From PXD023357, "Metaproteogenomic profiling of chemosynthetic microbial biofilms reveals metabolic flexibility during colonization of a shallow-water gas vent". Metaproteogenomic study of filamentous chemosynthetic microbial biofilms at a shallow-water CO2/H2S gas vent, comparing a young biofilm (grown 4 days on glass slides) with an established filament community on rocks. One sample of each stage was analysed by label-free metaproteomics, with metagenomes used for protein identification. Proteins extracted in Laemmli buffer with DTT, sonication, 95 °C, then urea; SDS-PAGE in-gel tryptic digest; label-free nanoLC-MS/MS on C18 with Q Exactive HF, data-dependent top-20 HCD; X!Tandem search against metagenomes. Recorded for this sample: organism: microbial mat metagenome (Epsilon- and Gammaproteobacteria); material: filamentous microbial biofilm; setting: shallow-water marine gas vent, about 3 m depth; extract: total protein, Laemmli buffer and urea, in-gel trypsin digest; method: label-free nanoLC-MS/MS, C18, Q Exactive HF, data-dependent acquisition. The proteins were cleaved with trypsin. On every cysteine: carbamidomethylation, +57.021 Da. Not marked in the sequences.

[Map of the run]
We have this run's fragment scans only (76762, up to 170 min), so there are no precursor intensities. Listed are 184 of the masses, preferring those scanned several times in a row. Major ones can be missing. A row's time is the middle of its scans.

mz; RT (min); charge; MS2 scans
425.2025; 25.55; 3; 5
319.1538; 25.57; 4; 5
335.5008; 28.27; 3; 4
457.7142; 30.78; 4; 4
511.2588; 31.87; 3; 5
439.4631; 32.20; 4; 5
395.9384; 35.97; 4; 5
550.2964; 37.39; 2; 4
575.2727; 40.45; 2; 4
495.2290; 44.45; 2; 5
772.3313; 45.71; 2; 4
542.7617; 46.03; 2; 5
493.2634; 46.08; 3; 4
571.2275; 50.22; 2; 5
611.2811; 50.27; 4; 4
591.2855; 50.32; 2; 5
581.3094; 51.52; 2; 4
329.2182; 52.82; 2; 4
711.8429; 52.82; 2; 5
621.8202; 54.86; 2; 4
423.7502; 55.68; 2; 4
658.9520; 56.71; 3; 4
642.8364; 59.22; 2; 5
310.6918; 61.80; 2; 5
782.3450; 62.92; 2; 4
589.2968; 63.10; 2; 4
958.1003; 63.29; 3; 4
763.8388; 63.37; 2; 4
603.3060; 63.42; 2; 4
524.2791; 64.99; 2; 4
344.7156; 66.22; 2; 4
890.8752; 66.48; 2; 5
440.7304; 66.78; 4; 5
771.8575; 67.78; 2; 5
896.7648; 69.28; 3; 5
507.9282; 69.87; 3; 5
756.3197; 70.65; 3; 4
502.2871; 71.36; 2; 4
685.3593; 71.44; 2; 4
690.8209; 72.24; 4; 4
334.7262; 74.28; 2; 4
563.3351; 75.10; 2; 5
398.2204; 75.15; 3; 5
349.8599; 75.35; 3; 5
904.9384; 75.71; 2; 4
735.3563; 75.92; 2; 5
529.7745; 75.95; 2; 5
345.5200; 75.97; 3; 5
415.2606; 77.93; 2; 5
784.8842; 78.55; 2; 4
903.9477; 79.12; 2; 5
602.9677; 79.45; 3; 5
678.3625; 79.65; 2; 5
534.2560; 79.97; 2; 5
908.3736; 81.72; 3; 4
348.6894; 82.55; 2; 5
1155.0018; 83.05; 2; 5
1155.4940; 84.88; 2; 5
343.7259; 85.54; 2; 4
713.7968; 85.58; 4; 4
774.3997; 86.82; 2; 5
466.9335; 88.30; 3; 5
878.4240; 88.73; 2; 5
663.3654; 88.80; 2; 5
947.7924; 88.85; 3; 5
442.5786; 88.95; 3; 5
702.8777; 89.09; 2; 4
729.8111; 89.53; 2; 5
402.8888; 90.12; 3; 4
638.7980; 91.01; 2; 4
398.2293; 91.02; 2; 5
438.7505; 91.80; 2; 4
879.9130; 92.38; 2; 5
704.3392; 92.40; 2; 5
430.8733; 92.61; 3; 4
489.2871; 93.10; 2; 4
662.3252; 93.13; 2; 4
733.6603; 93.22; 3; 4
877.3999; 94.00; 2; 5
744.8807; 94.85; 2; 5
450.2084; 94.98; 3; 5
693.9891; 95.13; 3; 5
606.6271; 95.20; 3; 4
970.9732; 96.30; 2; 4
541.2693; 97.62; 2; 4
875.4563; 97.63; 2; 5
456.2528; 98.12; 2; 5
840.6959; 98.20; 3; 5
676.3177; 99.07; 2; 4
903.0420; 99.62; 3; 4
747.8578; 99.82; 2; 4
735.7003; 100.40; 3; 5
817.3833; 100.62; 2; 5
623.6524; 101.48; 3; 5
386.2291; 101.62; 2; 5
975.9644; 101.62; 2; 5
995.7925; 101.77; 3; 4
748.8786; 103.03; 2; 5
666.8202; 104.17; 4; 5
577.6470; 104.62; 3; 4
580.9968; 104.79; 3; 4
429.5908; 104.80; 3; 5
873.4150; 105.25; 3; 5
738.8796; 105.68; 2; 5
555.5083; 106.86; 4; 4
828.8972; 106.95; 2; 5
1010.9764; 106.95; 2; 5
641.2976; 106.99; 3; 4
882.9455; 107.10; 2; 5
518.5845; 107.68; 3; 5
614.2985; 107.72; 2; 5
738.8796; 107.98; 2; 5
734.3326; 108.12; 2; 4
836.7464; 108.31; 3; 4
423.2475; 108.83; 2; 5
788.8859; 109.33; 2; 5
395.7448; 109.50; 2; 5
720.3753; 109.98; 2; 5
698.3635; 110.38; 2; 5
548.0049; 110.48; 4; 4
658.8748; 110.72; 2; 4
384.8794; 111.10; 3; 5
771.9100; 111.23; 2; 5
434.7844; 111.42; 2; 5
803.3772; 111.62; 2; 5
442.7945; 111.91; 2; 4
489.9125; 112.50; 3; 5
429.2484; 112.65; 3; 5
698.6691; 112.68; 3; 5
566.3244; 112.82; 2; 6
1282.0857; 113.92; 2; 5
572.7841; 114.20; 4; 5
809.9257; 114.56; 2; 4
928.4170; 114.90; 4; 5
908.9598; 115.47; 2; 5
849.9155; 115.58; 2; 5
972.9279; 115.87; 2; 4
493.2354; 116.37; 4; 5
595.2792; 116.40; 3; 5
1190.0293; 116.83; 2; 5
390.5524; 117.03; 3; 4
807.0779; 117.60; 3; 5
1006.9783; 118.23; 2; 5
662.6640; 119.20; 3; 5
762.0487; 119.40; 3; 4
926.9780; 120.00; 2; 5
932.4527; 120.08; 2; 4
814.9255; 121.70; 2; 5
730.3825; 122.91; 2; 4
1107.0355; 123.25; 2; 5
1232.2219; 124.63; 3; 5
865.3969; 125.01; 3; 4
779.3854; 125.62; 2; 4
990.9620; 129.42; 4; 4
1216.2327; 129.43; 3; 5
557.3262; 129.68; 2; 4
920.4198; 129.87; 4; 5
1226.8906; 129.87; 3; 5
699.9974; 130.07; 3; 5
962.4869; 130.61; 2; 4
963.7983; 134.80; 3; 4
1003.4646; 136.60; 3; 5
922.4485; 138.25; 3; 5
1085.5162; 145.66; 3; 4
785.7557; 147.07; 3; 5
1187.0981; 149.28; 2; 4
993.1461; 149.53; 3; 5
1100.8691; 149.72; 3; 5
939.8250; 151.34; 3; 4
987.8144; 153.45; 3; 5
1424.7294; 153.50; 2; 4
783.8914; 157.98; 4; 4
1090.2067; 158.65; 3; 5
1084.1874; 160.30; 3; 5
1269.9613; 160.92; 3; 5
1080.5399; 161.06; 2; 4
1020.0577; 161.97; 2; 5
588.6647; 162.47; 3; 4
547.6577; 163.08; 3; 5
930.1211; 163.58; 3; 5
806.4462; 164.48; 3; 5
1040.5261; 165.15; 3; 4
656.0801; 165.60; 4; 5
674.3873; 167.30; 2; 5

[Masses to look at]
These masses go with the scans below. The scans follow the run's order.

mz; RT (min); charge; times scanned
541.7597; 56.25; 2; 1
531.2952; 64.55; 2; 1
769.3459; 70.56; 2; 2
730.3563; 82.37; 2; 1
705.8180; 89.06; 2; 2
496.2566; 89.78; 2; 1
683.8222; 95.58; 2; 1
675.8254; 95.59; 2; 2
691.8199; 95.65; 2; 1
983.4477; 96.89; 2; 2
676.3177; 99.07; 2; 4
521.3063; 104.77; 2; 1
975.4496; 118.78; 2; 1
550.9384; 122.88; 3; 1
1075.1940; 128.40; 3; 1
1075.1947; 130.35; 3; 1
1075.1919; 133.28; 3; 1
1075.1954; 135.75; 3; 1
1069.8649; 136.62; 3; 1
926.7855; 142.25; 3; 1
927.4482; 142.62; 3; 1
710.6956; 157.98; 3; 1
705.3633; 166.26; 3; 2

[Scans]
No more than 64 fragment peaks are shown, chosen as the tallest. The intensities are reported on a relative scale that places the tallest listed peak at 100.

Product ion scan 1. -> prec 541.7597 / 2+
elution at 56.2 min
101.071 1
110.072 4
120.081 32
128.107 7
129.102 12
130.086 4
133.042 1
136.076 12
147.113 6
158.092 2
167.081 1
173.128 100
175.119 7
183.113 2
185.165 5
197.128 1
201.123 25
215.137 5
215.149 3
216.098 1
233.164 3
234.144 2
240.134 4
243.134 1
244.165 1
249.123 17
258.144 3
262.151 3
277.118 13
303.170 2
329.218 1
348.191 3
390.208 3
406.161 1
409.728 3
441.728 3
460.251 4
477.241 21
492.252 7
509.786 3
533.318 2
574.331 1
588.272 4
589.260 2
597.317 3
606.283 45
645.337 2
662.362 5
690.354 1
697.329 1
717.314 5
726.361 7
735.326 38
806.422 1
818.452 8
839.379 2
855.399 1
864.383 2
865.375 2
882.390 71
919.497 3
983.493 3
Fragment matches: no ion series assigned
Peptide call: unidentified

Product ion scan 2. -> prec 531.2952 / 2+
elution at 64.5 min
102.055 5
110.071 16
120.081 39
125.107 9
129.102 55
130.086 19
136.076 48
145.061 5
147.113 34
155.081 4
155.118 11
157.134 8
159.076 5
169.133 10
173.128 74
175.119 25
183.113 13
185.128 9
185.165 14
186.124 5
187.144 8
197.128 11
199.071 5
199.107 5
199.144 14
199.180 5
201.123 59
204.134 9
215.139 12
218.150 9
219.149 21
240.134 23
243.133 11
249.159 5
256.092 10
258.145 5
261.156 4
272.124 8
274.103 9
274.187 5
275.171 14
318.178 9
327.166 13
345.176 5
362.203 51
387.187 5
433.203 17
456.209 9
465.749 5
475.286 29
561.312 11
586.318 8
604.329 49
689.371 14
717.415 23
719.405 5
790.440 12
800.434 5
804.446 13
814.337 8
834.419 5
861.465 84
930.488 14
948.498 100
Fragment matches: 147.113 y1 +K, 218.150 y2 +A, 275.171 y3 +G, 362.203 y4 +S, 475.286 y5 +I, 604.329 y6 +Q[Deamidated], 717.415 y7 +I, 804.446 y8 +S, 861.465 y9 +G, 948.498 y10 +S, 201.123 b2 +LS, 258.145 b3 +G, 345.176 b4 +S, 129.102 y1-H2O, 130.086 y1-NH3, 586.318 y6-H2O, 930.488 y10-H2O, 465.749 y10-H2O++, 183.113 b2-H2O, 240.134 b3-H2O, 327.166 b4-H2O, 173.128 a2, 145.061 internal SG, 215.139 internal IQ[Deamidated]-CO, 243.133 internal IQ[Deamidated], 387.187 internal GSIQ[Deamidated]
Peptide call: LSGSIQ[Deamidated]ISGAK
Confidence in the match: near certain, 99%

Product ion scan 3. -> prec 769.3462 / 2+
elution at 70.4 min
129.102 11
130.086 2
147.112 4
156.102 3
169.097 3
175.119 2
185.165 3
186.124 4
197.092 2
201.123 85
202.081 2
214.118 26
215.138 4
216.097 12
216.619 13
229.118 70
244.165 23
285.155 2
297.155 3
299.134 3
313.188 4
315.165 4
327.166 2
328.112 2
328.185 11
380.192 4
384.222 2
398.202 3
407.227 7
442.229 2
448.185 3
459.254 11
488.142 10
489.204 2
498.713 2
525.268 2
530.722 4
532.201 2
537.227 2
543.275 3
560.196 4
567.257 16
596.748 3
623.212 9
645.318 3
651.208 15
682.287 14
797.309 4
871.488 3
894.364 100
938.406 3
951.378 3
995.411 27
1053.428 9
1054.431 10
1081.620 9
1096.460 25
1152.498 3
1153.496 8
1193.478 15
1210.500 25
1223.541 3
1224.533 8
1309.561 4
Fragment matches: 147.112 y1 +K, 244.165 y2 +P, 407.227 y3 +Y, 567.257 y4 +C, 682.287 y5 +D, 797.309 y6 +D, 894.364 y7 +P, 995.411 y8 +T, 1096.460 y9 +T, 1210.500 y10 +N, 1309.561 y11 +V, 229.118 b2 +DI, 328.185 b3 +V, 442.229 b4 +N, 543.275 b5 +T, 129.102 y1-H2O, 130.086 y1-NH3, 489.204 y8-H2O++, 1193.478 y10-NH3, 596.748 y10-H2O++, 525.268 b5-H2O, 201.123 a2, 186.124 internal VN-CO, 214.118 internal VN, 216.097 internal NT, 297.155 internal VNT-H2O, 315.165 internal VNT, 328.112 internal PDD, 488.142 internal PDDC, 651.208 internal PDDCY
Peptide call: DIVNTTPDDCYPK
Confidence in the match: near certain, 99%

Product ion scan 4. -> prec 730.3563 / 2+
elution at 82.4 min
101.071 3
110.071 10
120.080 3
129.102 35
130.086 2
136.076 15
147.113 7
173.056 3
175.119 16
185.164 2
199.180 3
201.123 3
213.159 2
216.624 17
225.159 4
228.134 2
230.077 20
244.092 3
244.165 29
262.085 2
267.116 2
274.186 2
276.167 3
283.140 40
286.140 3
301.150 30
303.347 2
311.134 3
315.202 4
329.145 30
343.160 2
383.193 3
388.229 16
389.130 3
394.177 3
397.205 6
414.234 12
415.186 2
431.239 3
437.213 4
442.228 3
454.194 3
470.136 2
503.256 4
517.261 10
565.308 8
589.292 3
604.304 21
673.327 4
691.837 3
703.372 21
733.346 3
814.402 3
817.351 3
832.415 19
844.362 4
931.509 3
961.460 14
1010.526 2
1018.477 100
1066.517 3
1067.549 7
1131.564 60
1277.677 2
Fragment matches: 175.119 y1 +R, 274.186 y2 +V, 388.229 y3 +N, 503.256 y4 +D, 604.304 y5 +T, 703.372 y6 +V, 832.415 y7 +E, 961.460 y8 +E, 1018.477 y9 +G, 1131.564 y10 +I, 173.056 b2 +GD, 230.077 b3 +G, 329.145 b4 +V, 442.228 b5 +I, 814.402 y7-H2O, 311.134 b4-H2O, 301.150 a4, 414.234 a5, 185.164 internal VI-CO, 201.123 internal VT, 213.159 internal VI
Peptide call: GDGVIGEEVTDNVR
Confidence in the match: near certain, 99%

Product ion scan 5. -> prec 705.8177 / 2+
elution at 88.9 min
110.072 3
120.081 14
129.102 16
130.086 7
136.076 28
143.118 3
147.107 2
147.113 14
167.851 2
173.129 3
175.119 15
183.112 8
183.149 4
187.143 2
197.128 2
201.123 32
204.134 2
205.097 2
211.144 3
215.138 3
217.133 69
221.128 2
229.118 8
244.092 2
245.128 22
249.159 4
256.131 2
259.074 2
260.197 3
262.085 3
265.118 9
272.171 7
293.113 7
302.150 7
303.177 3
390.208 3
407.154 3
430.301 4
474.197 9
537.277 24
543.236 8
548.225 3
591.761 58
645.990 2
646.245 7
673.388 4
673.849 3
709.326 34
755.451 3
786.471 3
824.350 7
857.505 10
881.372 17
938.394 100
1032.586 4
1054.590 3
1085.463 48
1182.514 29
Fragment matches: 175.119 y1 +R, 303.177 y2 +Q, 390.208 y3 +S, 537.277 y4 +F, 709.326 y6 +GD, 824.350 y7 +D, 881.372 y8 +G, 938.394 y9 +G, 1085.463 y10 +F, 543.236 y10++, 1182.514 y11 +P, 591.761 y11++, 229.118 b2 +EV, 201.123 a2, 197.128 internal VP, 205.097 internal FG, 217.133 internal PF-CO, 245.128 internal PF, 302.150 internal PFG, 407.154 internal GDFS, 474.197 internal PFGGD, 120.081 Imm-F
Peptide call: EVPFGGDGDFSQR
Confidence in the match: near certain, 99%

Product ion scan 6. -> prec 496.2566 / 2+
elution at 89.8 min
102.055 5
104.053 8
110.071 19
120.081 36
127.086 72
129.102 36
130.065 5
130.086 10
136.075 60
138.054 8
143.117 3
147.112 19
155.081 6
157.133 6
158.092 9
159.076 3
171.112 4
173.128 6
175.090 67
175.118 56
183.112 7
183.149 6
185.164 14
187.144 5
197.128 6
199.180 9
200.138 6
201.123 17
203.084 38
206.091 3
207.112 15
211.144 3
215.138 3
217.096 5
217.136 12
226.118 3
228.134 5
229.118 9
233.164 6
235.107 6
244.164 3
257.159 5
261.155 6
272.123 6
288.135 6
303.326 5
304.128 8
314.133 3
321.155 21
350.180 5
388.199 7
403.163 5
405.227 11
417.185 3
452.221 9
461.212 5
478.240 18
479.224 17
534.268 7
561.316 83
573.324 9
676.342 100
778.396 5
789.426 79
Fragment matches: 175.118 y1 +R, 405.227 y3 +MV, 561.316 y5 +GV, 676.342 y6 +D, 789.426 y7 +I, 203.084 b2 +AM, 158.092 y1-NH3, 257.159 y2-NH3, 388.199 y3-NH3, 452.221 y8-NH3++, 175.090 a2, 201.123 internal ID-CO, 229.118 internal ID, 272.123 internal DGV, 288.135 internal GVM, 403.163 internal DGVM, 104.053 Imm-M
Peptide call: AMIDGVMVR
Confidence in the match: very likely, 90%

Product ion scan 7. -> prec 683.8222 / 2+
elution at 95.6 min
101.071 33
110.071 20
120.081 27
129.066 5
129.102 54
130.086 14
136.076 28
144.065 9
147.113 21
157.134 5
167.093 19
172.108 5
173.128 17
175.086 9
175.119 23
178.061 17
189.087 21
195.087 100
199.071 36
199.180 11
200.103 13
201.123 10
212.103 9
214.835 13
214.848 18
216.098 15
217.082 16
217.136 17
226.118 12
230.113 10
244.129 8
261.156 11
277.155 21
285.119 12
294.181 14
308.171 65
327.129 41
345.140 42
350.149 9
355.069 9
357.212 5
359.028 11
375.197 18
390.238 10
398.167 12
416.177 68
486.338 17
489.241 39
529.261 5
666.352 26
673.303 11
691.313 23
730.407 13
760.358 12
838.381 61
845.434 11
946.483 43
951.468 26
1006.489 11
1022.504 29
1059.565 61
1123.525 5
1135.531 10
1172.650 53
Fragment matches: 147.113 y1 +K, 261.156 y2 +N, 375.197 y3 +N, 489.241 y4 +N, 691.313 y5 +W[Oxidation], 838.381 y6 +F, 951.468 y7 +I, 1022.504 y8 +A, 217.082 b2 +DT, 345.140 b3 +Q, 416.177 b4 +A, 529.261 b5 +I, 129.102 y1-H2O, 130.086 y1-NH3, 244.129 y2-NH3, 199.071 b2-H2O, 327.129 b3-H2O, 398.167 b4-H2O, 189.087 a2, 101.071 Imm-Q, 120.081 Imm-F
Peptide call: DTQAIFW[Oxidation]NNNK
Confidence in the match: very likely, 90%

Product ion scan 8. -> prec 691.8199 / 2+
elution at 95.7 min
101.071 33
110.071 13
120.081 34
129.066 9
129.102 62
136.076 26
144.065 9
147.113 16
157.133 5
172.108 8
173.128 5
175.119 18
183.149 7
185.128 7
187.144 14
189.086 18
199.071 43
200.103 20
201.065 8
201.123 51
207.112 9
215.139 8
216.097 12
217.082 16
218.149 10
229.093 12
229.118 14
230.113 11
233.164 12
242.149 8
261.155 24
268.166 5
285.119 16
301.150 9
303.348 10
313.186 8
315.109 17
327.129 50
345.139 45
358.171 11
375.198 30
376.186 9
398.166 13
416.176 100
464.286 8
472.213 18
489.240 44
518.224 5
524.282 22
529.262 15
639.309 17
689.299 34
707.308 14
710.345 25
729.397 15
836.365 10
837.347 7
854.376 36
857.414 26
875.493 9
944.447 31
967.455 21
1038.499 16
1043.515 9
Against scan 7, the neutral mass is about 16.00 Da heavier. The peaks in common include that scan's b2, b3, b4, b5, y1, y2, y3 and y4. Moved by the same mass: that scan's y5 to 707.308, y6 to 854.376, y7 to 967.455, y8 to 1038.499.
Fragment matches: 147.113 y1 +K, 261.155 y2 +N, 375.198 y3 +N, 489.240 y4 +N, 707.308 y5 +W[Dioxidation], 854.376 y6 +F, 967.455 y7 +I, 1038.499 y8 +A, 217.082 b2 +DT, 345.139 b3 +Q, 416.176 b4 +A, 529.262 b5 +I, 129.102 y1-H2O, 358.171 y3-NH3, 472.213 y4-NH3, 837.347 y6-NH3, 199.071 b2-H2O, 327.129 b3-H2O, 398.166 b4-H2O, 189.086 a2, 157.133 internal AI-CO, 172.108 internal QA-CO, 185.128 internal AI, 200.103 internal QA, 229.093 internal NN, 230.113 internal TQ, 301.150 internal TQA, 313.186 internal QAI, 101.071 Imm-Q, 120.081 Imm-F
Peptide call: DTQAIFW[Dioxidation]NNNK
Confidence in the match: very likely, 90%

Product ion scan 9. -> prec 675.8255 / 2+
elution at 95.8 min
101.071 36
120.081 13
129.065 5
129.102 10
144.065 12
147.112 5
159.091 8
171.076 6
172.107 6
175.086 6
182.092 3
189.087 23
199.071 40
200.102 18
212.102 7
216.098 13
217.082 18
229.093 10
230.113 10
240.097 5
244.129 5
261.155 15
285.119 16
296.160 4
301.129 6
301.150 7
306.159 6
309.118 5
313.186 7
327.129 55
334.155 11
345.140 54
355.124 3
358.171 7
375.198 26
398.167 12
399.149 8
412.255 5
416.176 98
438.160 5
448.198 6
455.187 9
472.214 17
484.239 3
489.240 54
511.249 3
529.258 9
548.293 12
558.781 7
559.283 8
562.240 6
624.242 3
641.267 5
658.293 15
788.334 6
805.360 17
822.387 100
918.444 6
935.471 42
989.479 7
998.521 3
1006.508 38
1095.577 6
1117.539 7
Compared with scan 7, this peptide measures about 15.99 Da lighter. The peaks in common include scan 7's b2, b3, b4, b5, y1, y2, y3 and y4. Moved by the same mass: that scan's y6 to 822.387, y7 to 935.471, y8 to 1006.508.
Fragment matches: 147.112 y1 +K, 261.155 y2 +N, 375.198 y3 +N, 489.240 y4 +N, 822.387 y6 +FW, 935.471 y7 +I, 1006.508 y8 +A, 217.082 b2 +DT, 345.140 b3 +Q, 416.176 b4 +A, 529.258 b5 +I, 129.102 y1-H2O, 244.129 y2-NH3, 358.171 y3-NH3, 472.214 y4-NH3, 658.293 y5-NH3, 805.360 y6-NH3, 918.444 y7-NH3, 989.479 y8-NH3, 1117.539 y9-NH3, 199.071 b2-H2O, 327.129 b3-H2O, 398.167 b4-H2O, 399.149 b4-NH3, 511.249 b5-H2O, 189.087 a2, 172.107 internal QA-CO, 200.102 internal QA, 212.102 internal TQ-H2O, 229.093 internal NN, 230.113 internal TQ, 301.129 internal WN, 301.150 internal TQA, 306.159 internal FW-CO, 313.186 internal QAI, 334.155 internal FW, 448.198 internal FWN, 562.240 internal FWNN, 101.071 Imm-Q, 120.081 Imm-F, 159.091 Imm-W
Peptide call: DTQAIFWNNNK
Confidence in the match: near certain, 99%

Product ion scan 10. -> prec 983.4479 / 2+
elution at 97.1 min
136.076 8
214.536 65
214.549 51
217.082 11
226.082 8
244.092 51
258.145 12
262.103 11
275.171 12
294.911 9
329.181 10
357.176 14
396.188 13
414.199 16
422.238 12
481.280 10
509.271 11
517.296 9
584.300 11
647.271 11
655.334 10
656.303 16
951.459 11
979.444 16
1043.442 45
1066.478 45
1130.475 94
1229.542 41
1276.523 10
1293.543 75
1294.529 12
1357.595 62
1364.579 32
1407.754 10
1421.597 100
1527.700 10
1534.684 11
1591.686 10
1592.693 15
Fragment matches: 275.171 y3 +GAK, 422.238 y4 +F, 656.303 y6 +SM[Oxidation], 1043.442 y10, 1130.475 y11 +S, 1293.543 y12 +Y, 647.271 y12++, 1364.579 y13 +A, 1421.597 y14 +G, 1534.684 y15 +L, 1591.686 y16 +G, 262.103 b3 +SSS, 258.145 y3-NH3, 979.444 y10-CH4SO, 1066.478 y11-CH4SO, 1229.542 y12-CH4SO, 1276.523 y12-NH3, 1357.595 y14-CH4SO, 1527.700 y16-CH4SO, 244.092 b3-H2O, 357.176 b4-H2O, 414.199 b5-H2O, 584.300 b7-H2O, 655.334 b8-H2O, 217.082 internal ES, 136.076 Imm-Y, 1592.693 y16 isotope
Peptide call: SSSIGLGAYSGSNESM[Oxidation]FGAK
Confidence in the match: near certain, 99%

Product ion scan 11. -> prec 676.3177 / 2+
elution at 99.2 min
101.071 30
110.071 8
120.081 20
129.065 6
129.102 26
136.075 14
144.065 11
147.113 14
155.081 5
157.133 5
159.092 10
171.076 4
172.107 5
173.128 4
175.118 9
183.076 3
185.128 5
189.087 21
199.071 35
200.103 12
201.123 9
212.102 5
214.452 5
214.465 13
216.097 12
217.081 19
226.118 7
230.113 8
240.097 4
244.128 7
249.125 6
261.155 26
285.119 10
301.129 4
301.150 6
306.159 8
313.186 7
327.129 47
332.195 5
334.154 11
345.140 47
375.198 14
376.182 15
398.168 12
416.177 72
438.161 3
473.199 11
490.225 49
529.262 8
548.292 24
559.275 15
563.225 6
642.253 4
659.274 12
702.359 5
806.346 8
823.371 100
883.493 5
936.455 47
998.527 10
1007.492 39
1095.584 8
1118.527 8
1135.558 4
Against scan 9, this peptide measures about 0.98 Da heavier. The peaks in common include scan 9's b2, b3, b4, b5, y1 and y2. Shifted by that mass: that scan's y3 to 376.182, y4 to 490.225, y6 to 823.371, y7 to 936.455, y8 to 1007.492.
Fragment matches: 147.113 y1 +K, 261.155 y2 +N, 376.182 y3 +N[Deamidated], 490.225 y4 +N, 823.371 y6 +FW, 936.455 y7 +I, 1007.492 y8 +A, 1135.558 y9 +Q, 217.081 b2 +DT, 345.140 b3 +Q, 416.177 b4 +A, 529.262 b5 +I, 129.102 y1-H2O, 244.128 y2-NH3, 473.199 y4-NH3, 659.274 y5-NH3, 806.346 y6-NH3, 1118.527 y9-NH3, 199.071 b2-H2O, 327.129 b3-H2O, 398.168 b4-H2O, 189.087 a2, 157.133 internal AI-CO, 172.107 internal QA-CO, 185.128 internal AI, 200.103 internal QA, 212.102 internal TQ-H2O, 230.113 internal TQ, 301.129 internal WN, 301.150 internal TQA, 306.159 internal FW-CO, 313.186 internal QAI, 332.195 internal AIF, 334.154 internal FW, 563.225 internal FWNN[Deamidated], 101.071 Imm-Q, 120.081 Imm-F, 159.092 Imm-W
Peptide call: DTQAIFWNN[Deamidated]NK
Confidence in the match: likely, 75%
Next best: DTQAIFWN[Deamidated]NNK (long shot, 20%)

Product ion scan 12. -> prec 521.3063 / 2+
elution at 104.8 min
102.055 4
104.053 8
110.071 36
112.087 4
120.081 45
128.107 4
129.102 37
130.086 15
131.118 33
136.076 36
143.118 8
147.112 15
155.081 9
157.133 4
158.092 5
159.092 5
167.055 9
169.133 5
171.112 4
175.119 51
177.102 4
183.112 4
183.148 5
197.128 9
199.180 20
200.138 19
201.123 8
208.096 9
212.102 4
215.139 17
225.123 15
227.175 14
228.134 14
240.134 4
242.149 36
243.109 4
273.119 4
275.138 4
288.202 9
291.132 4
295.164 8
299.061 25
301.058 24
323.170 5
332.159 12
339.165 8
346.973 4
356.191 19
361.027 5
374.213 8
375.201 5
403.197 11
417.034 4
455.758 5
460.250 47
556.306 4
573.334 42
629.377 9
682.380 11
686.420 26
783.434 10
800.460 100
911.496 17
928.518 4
Fragment matches: 175.119 y1 +R, 460.250 y4 +GID, 573.334 y5 +L, 686.420 y6 +L, 800.460 y7 +N, 928.518 y8 +Q, 242.149 b2 +LQ, 356.191 b3 +N, 158.092 y1-NH3, 273.119 y2-NH3, 556.306 y5-NH3, 783.434 y7-NH3, 911.496 y8-NH3, 455.758 y8-H2O++, 225.123 b2-NH3, 339.165 b3-NH3, 143.118 internal LG-CO, 171.112 internal LG, 199.180 internal LL-CO, 200.138 internal NL-CO, 227.175 internal LL, 228.134 internal NL, 243.109 internal QN, 112.087 Imm-R-NH3
Peptide call: LQNLLGIDR
Confidence in the match: near certain, 99%

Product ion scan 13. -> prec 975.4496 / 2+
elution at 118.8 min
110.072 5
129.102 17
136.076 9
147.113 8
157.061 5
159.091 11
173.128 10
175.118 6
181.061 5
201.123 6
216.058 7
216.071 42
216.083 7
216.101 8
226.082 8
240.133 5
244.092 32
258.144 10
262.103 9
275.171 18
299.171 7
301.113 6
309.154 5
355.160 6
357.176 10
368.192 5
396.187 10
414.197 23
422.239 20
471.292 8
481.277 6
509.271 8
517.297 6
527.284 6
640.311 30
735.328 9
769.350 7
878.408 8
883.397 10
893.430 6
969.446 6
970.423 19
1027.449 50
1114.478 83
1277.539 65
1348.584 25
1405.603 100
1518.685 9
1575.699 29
Against scan 10, the neutral mass is about 16.00 Da lighter. The peaks in common include that scan's b3, y3 and y4. Shifted by that mass: that scan's y6 to 640.311, y10 to 1027.449, y11 to 1114.478, y12 to 1277.539, y13 to 1348.584.
Fragment matches: 147.113 y1 +K, 275.171 y3 +GA, 422.239 y4 +F, 640.311 y6 +SM, 769.350 y7 +E, 883.397 y8 +N, 970.423 y9 +S, 1027.449 y10 +G, 1114.478 y11 +S, 1277.539 y12 +Y, 1348.584 y13 +A, 1405.603 y14 +G, 1518.685 y15 +L, 1575.699 y16 +G, 262.103 b3 +SSS, 129.102 y1-H2O, 201.123 y2-NH3, 258.144 y3-NH3, 157.061 b2-H2O, 244.092 b3-H2O, 357.176 b4-H2O, 414.197 b5-H2O, 527.284 b6-H2O, 299.171 internal GLGA, 136.076 Imm-Y
Peptide call: SSSIGLGAYSGSNESMFGAK
Confidence in the match: near certain, 99%

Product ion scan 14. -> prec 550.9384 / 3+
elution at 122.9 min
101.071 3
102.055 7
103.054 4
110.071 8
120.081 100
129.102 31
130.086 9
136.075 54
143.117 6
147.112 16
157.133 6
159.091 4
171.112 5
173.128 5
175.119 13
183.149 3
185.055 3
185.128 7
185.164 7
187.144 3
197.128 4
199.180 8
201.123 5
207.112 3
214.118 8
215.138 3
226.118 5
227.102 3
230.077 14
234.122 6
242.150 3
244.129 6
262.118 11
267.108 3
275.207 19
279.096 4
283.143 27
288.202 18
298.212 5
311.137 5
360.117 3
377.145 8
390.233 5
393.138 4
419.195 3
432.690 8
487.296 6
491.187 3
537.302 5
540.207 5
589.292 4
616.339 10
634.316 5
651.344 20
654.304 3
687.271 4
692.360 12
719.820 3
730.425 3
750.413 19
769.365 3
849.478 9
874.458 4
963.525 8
Fragment matches: 147.112 y1 +K, 275.207 y2 +K, 390.233 y3 +D, 537.302 y4 +F, 651.344 y5 +N, 750.413 y6 +V, 849.478 y7 +V, 963.525 y8 +N, 311.137 b2 +FY, 540.207 b4 +DN, 687.271 b5 +F, 129.102 y1-H2O, 130.086 y1-NH3, 634.316 y5-NH3, 283.143 a2, 214.118 internal NV, 230.077 internal DN, 234.122 internal NF-CO, 244.129 internal DK, 262.118 internal NF, 279.096 internal YD, 377.145 internal DNF, 393.138 internal YDN, 491.187 internal DNFN, 120.081 Imm-F, 136.075 Imm-Y
Peptide call: FYDNFNVVNFDKK selected as M+1
Confidence in the match: near certain, 99%

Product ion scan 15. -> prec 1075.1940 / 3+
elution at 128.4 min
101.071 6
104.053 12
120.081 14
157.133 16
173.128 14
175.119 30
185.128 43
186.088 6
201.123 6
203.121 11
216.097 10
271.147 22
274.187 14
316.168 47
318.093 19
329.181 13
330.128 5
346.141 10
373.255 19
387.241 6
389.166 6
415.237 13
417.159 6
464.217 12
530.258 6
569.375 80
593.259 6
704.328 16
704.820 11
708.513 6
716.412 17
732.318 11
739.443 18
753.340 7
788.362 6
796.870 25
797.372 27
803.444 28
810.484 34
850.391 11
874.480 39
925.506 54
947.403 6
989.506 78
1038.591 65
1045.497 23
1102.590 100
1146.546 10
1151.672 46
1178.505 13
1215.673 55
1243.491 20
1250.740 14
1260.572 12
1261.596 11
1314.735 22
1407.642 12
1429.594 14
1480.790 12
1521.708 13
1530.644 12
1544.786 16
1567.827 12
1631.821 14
Fragment matches: 175.119 y1 +R, 274.187 y2 +V, 373.255 y3 +V, 569.375 y5 +PV, 716.412 y6 +M[Oxidation], 803.444 y7 +S, 874.480 y8 +A, 989.506 y9 +D, 1102.590 y10 +I, 1215.673 y11 +I, 1314.735 y12 +V, 185.128 b2 +LA, 316.168 b3 +M, 415.237 b4 +V, 530.258 b5 +D, 732.318 b7 +SD, 704.820 b13++, 739.443 y7-CH4SO, 810.484 y8-CH4SO, 925.506 y9-CH4SO, 1038.591 y10-CH4SO, 1151.672 y11-CH4SO, 1250.740 y12-CH4SO, 788.362 b15-H2O++, 157.133 a2, 387.241 a4, 704.328 a7, 186.088 internal NA, 216.097 internal TN, 318.093 internal DSD, 346.141 internal MVD, 417.159 internal VDSD, 104.053 Imm-M, 120.081 Imm-F
Peptide call: LAMVDSDKGT[Formyl]TNFNASNDVIIDASM[Oxidation]PVVVR
Confidence in the match: long shot, 30%
Next best: LAMVDSDKGTT[Formyl]NFNASNDVIIDASM[Oxidation]PVVVR (long shot, 30%); LAMVDSDK[Formyl]GTTNFNASNDVIIDASM[Oxidation]PVVVR (long shot, 20%); LAMVDS[Formyl]DKGTTNFNASNDVIIDASM[Oxidation]PVVVR (long shot, 5%); anything else (long shot, 15%)

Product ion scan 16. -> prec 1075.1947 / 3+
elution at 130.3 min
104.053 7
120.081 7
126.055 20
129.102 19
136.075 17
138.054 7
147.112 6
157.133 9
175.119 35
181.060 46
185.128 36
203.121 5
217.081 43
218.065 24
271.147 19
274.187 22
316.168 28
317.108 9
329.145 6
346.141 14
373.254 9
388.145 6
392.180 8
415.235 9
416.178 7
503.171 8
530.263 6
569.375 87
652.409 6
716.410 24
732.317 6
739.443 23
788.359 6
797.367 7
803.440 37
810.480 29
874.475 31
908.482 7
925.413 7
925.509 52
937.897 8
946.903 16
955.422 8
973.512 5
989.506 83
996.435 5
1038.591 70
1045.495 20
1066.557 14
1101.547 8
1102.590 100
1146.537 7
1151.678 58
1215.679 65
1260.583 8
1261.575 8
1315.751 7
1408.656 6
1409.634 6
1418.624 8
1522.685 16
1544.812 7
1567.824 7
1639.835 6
Fragment matches: 175.119 y1 +R, 274.187 y2 +V, 373.254 y3 +V, 569.375 y5 +PV, 716.410 y6 +M[Oxidation], 803.440 y7 +S, 874.475 y8 +A, 989.506 y9 +D, 1102.590 y10 +I, 1215.679 y11 +I, 185.128 b2 +LA, 316.168 b3 +M, 415.235 b4 +V, 530.263 b5 +D, 732.317 b7 +SD, 1261.575 b12, 1522.685 b14 +FN, 797.367 b15++ +A, 955.422 b18++ +SND, 652.409 y6-CH4SO, 739.443 y7-CH4SO, 810.480 y8-CH4SO, 925.509 y9-CH4SO, 1038.591 y10-CH4SO, 1151.678 y11-CH4SO, 788.359 b15-H2O++, 946.903 b18-NH3++, 996.435 b19-NH3++, 157.133 a2, 317.108 internal SND, 329.145 internal NDV, 346.141 internal MVD, 388.145 internal ASND, 416.178 internal SNDV, 104.053 Imm-M, 120.081 Imm-F
Peptide call: LAMVDSDKGT[Formyl]TNFNASNDVIIDASM[Oxidation]PVVVR
Confidence in the match: long shot, 35%
Next best: LAMVDSDKGTT[Formyl]NFNASNDVIIDASM[Oxidation]PVVVR (long shot, 35%); LAMVDS[Formyl]DKGTTNFNASNDVIIDASM[Oxidation]PVVVR (long shot, 15%); anything else (long shot, 15%)

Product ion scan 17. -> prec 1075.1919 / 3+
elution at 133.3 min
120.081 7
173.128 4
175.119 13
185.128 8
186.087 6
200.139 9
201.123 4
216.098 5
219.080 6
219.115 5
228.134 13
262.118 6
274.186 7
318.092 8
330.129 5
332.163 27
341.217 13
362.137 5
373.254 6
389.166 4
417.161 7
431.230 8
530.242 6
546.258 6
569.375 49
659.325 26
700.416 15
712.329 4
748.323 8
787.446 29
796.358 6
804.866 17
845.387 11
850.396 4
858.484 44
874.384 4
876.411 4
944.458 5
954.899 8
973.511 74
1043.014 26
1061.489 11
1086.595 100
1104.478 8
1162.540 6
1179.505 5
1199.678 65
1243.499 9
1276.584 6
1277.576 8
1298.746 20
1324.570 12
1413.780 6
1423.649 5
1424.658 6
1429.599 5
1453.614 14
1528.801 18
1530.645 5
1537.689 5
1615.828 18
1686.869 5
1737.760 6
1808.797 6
Fragment matches: no ion series assigned
Peptide call: no confident match

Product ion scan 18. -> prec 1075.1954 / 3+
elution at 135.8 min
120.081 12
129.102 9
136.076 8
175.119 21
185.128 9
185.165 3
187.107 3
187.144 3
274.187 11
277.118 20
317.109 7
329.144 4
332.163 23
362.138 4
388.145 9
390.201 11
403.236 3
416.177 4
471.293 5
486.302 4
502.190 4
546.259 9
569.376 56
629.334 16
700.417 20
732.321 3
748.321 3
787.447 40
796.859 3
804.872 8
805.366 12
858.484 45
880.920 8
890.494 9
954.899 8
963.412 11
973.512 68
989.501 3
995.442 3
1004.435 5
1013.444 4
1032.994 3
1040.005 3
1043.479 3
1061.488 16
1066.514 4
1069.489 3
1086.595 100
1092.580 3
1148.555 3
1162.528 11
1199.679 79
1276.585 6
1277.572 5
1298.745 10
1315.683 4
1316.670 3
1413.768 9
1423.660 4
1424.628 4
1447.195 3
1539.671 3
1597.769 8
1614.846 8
Fragment matches: 175.119 y1 +R, 274.187 y2 +V, 569.376 y5 +PVV, 700.417 y6 +M, 787.447 y7 +S, 858.484 y8 +A, 973.512 y9 +D, 1086.595 y10 +I, 1199.679 y11 +I, 1298.745 y12 +V, 1413.768 y13 +D, 1614.846 y15 +SN, 185.128 b2 +LA, 332.163 b3 +M[Oxidation], 546.259 b5 +VD, 748.321 b7 +SD, 1277.572 b12, 1424.628 b13 +F, 805.366 b15++ +NA, 963.412 b18++ +SND, 1069.489 b20++ +VI, 954.899 b18-NH3++, 1004.435 b19-NH3++, 317.109 internal SND, 329.144 internal NDV, 362.138 internal M[Oxidation]VD, 388.145 internal ASND, 416.177 internal SNDV, 120.081 Imm-F
Peptide call: LAM[Oxidation]VDSDKGT[Formyl]TNFNASNDVIIDASMPVVVR
Confidence in the match: long shot, 35%
Next best: LAM[Oxidation]VDSDKGTT[Formyl]NFNASNDVIIDASMPVVVR (long shot, 35%); LAM[Oxidation]VDSDK[Formyl]GTTNFNASNDVIIDASMPVVVR (long shot, 5%); LAM[Oxidation]VDS[Formyl]DKGTTNFNASNDVIIDASMPVVVR (long shot, 5%)

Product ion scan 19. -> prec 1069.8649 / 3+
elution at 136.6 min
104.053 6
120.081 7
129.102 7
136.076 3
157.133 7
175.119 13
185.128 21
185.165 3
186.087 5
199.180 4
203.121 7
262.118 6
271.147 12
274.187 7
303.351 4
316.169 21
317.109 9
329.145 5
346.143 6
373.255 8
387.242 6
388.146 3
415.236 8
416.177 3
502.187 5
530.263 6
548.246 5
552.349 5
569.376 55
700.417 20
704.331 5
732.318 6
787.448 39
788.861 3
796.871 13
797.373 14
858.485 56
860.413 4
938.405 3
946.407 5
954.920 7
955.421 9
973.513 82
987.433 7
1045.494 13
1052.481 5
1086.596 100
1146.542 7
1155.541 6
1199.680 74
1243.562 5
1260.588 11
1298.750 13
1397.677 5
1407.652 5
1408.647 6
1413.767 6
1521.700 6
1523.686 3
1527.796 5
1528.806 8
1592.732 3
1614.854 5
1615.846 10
Fragment matches: 175.119 y1 +R, 274.187 y2 +V, 373.255 y3 +V, 569.376 y5 +PV, 700.417 y6 +M, 787.448 y7 +S, 858.485 y8 +A, 973.513 y9 +D, 1086.596 y10 +I, 1199.680 y11 +I, 1298.750 y12 +V, 1413.767 y13 +D, 1614.854 y15 +SN, 185.128 b2 +LA, 316.169 b3 +M, 415.236 b4 +V, 530.263 b5 +D, 732.318 b7 +SD, 860.413 b8 +K, 1408.647 b13, 955.421 b18++, 552.349 y5-NH3, 1243.562 b12-H2O, 946.407 b18-H2O++, 1052.481 b20-H2O++, 157.133 a2, 387.242 a4, 704.331 a7, 186.087 internal NA, 262.118 internal NF, 317.109 internal SND, 329.145 internal NDV, 346.143 internal MVD, 388.146 internal ASND, 416.177 internal SNDV, 104.053 Imm-M, 120.081 Imm-F, 1615.846 y15 isotope
Peptide call: LAMVDSDKGT[Formyl]TNFNASNDVIIDASMPVVVR
Confidence in the match: long shot, 35%
Next best: LAMVDSDKGTT[Formyl]NFNASNDVIIDASMPVVVR (long shot, 35%); LAMVDSDK[Formyl]GTTNFNASNDVIIDASMPVVVR (long shot, 15%); anything else (long shot, 15%)

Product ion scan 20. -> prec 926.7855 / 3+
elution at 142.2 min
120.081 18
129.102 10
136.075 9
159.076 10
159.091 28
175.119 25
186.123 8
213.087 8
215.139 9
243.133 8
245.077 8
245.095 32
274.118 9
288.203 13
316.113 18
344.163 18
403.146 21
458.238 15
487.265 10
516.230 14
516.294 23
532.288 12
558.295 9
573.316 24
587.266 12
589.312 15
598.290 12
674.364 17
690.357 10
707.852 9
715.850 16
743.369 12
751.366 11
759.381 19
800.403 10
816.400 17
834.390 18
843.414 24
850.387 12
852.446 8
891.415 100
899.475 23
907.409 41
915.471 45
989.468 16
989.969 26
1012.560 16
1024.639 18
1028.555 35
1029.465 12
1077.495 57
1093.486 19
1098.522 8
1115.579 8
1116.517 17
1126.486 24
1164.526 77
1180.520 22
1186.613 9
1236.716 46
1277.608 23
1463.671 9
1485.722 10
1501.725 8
Fragment matches: 175.119 y1 +R, 288.203 y2 +L, 516.294 y4 +PM, 573.316 y5 +G, 674.364 y6 +T, 834.390 y7 +C, 891.415 y8 +G, 1077.495 y9 +W, 1164.526 y10 +S, 1277.608 y11 +L, 1463.671 y13 +DA, 759.381 b6, 816.400 b7 +G, 915.471 b8 +V, 458.238 b8++, 1028.555 b9 +L, 1115.579 b10 +S, 558.295 b10++, 1186.613 b11 +A, 715.850 b13++ +ED, 1501.725 b14 +A, 751.366 b14++, 159.076 internal SA, 215.139 internal LE-CO, 243.133 internal LE, 245.077 internal ED, 274.118 internal SW, 316.113 internal AED, 403.146 internal SAED, 159.091 Imm-W
Peptide call: M[Oxidation]RLENVGVLSAEDALSWGCTGPMLR
Confidence in the match: near certain, 99%

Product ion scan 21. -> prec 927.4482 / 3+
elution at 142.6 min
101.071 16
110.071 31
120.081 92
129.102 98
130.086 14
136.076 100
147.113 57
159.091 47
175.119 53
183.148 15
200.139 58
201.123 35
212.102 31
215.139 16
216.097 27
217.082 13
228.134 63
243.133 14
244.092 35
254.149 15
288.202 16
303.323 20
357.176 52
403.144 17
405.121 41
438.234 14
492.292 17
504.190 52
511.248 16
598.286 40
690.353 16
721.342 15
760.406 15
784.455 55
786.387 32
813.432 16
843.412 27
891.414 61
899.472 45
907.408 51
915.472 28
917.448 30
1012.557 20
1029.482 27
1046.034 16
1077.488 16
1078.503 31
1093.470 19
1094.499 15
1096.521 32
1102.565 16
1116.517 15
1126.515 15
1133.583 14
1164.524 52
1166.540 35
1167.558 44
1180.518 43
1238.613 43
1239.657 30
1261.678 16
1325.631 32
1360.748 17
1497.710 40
Fragment matches: 175.119 y1 +R, 288.202 y2 +L, 891.414 y8, 1077.488 y9 +W, 1164.524 y10 +S, 843.412 b16-NH3++, 159.091 Imm-W
Peptide call: M[Oxidation]RLEDVGVISAEDALSWGCTGPMLR selected as M+1
Confidence in the match: toss-up, 40%
Next best: MRLEDVGVISAEDALSWGCTGPM[Oxidation]LR selected as M+1 (long shot, 35%); anything else (long shot, 25%)

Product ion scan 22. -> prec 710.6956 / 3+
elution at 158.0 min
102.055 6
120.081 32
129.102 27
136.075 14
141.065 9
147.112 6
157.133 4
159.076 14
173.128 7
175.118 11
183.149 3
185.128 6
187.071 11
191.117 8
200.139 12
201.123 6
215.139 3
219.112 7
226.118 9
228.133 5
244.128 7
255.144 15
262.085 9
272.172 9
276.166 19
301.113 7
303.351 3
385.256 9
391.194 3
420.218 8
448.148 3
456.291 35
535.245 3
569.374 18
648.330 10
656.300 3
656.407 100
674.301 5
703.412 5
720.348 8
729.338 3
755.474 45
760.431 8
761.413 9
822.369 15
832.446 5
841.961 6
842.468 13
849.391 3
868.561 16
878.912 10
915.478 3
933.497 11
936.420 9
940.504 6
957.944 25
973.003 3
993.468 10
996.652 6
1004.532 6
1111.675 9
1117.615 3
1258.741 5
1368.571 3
Fragment matches: 175.118 y1 +R, 272.172 y2 +P, 385.256 y3 +L, 456.291 y4 +A, 569.374 y5 +I, 656.407 y6 +S, 755.474 y7 +V, 868.561 y8 +L, 996.652 y9 +K, 1111.675 y10 +D, 1258.741 y11 +F, 703.412 y12++ +F, 760.431 y13++ +N, 841.961 y14++ +Y, 915.478 y15++ +M[Oxidation], 187.071 b2 +GE, 301.113 b3 +N, 448.148 b4 +M[Oxidation], 255.144 y2-NH3, 159.076 a2, 157.133 internal IA-CO, 173.128 internal SI-CO, 185.128 internal IA, 201.123 internal SI, 244.128 internal DK, 262.085 internal NM[Oxidation], 391.194 internal FDK, 102.055 Imm-E, 120.081 Imm-F, 136.075 Imm-Y
Peptide call: GENM[Oxidation]YNFFDKLVSIALPR
Confidence in the match: near certain, 99%

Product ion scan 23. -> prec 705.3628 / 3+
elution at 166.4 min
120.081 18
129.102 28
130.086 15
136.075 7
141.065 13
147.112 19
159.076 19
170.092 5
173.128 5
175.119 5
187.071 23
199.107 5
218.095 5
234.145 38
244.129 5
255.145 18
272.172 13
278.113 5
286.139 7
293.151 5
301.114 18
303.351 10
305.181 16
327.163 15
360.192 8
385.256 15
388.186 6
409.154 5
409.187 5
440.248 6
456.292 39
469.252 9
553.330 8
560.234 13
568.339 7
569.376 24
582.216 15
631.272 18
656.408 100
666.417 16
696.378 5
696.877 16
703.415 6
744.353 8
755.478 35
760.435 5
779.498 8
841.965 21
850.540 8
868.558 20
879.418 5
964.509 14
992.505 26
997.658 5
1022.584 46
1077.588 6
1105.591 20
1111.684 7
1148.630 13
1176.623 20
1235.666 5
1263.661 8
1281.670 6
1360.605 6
Compared with scan 22, this peptide measures about 16.00 Da lighter. Recurring here: that scan's y5, y6, y7, y8, y10, y12++, y13++ and y14++.
Fragment matches: 175.119 y1 +R, 272.172 y2 +P, 385.256 y3 +L, 456.292 y4 +A, 569.376 y5 +I, 656.408 y6 +S, 755.478 y7 +V, 868.558 y8 +L, 1111.684 y10 +DK, 703.415 y12++ +FF, 760.435 y13++ +N, 841.965 y14++ +Y, 964.509 y16++ +NM, 187.071 b2 +GE, 301.114 b3 +N, 255.145 y2-NH3, 159.076 a2, 244.129 internal DK, 278.113 internal YN, 409.154 internal NMY, 409.187 internal NFF, 120.081 Imm-F, 136.075 Imm-Y
Peptide call: GENMYNFFDKLVSIALPR
Confidence in the match: near certain, 99%

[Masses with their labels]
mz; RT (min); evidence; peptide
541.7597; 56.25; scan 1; unlabelled
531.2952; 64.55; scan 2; LSGSIQ[Deamidated]ISGAK
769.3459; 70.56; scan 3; DIVNTTPDDCYPK
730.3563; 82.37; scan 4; GDGVIGEEVTDNVR
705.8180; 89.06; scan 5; EVPFGGDGDFSQR
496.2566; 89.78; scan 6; AMIDGVMVR
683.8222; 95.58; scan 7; DTQAIFW[Oxidation]NNNK
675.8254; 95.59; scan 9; DTQAIFWNNNK
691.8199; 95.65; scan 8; DTQAIFW[Dioxidation]NNNK
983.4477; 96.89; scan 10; SSSIGLGAYSGSNESM[Oxidation]FGAK
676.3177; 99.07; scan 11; DTQAIFWNN[Deamidated]NK (site uncertain)
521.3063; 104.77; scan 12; LQNLLGIDR
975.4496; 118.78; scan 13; SSSIGLGAYSGSNESMFGAK
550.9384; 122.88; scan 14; FYDNFNVVNFDKK selected as M+1
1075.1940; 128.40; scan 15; LAMVDSDKGT[Formyl]TNFNASNDVIIDASM[Oxidation]PVVVR (site uncertain)
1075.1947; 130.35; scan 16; LAMVDSDKGT[Formyl]TNFNASNDVIIDASM[Oxidation]PVVVR (site uncertain)
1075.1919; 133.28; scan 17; unlabelled
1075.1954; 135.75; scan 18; LAM[Oxidation]VDSDKGT[Formyl]TNFNASNDVIIDASMPVVVR (site uncertain)
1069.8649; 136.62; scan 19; LAMVDSDKGT[Formyl]TNFNASNDVIIDASMPVVVR (site uncertain)
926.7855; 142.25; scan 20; M[Oxidation]RLENVGVLSAEDALSWGCTGPMLR
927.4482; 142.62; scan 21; M[Oxidation]RLEDVGVISAEDALSWGCTGPMLR selected as M+1 (only a guess)
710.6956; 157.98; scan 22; GENM[Oxidation]YNFFDKLVSIALPR
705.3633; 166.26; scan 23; GENMYNFFDKLVSIALPR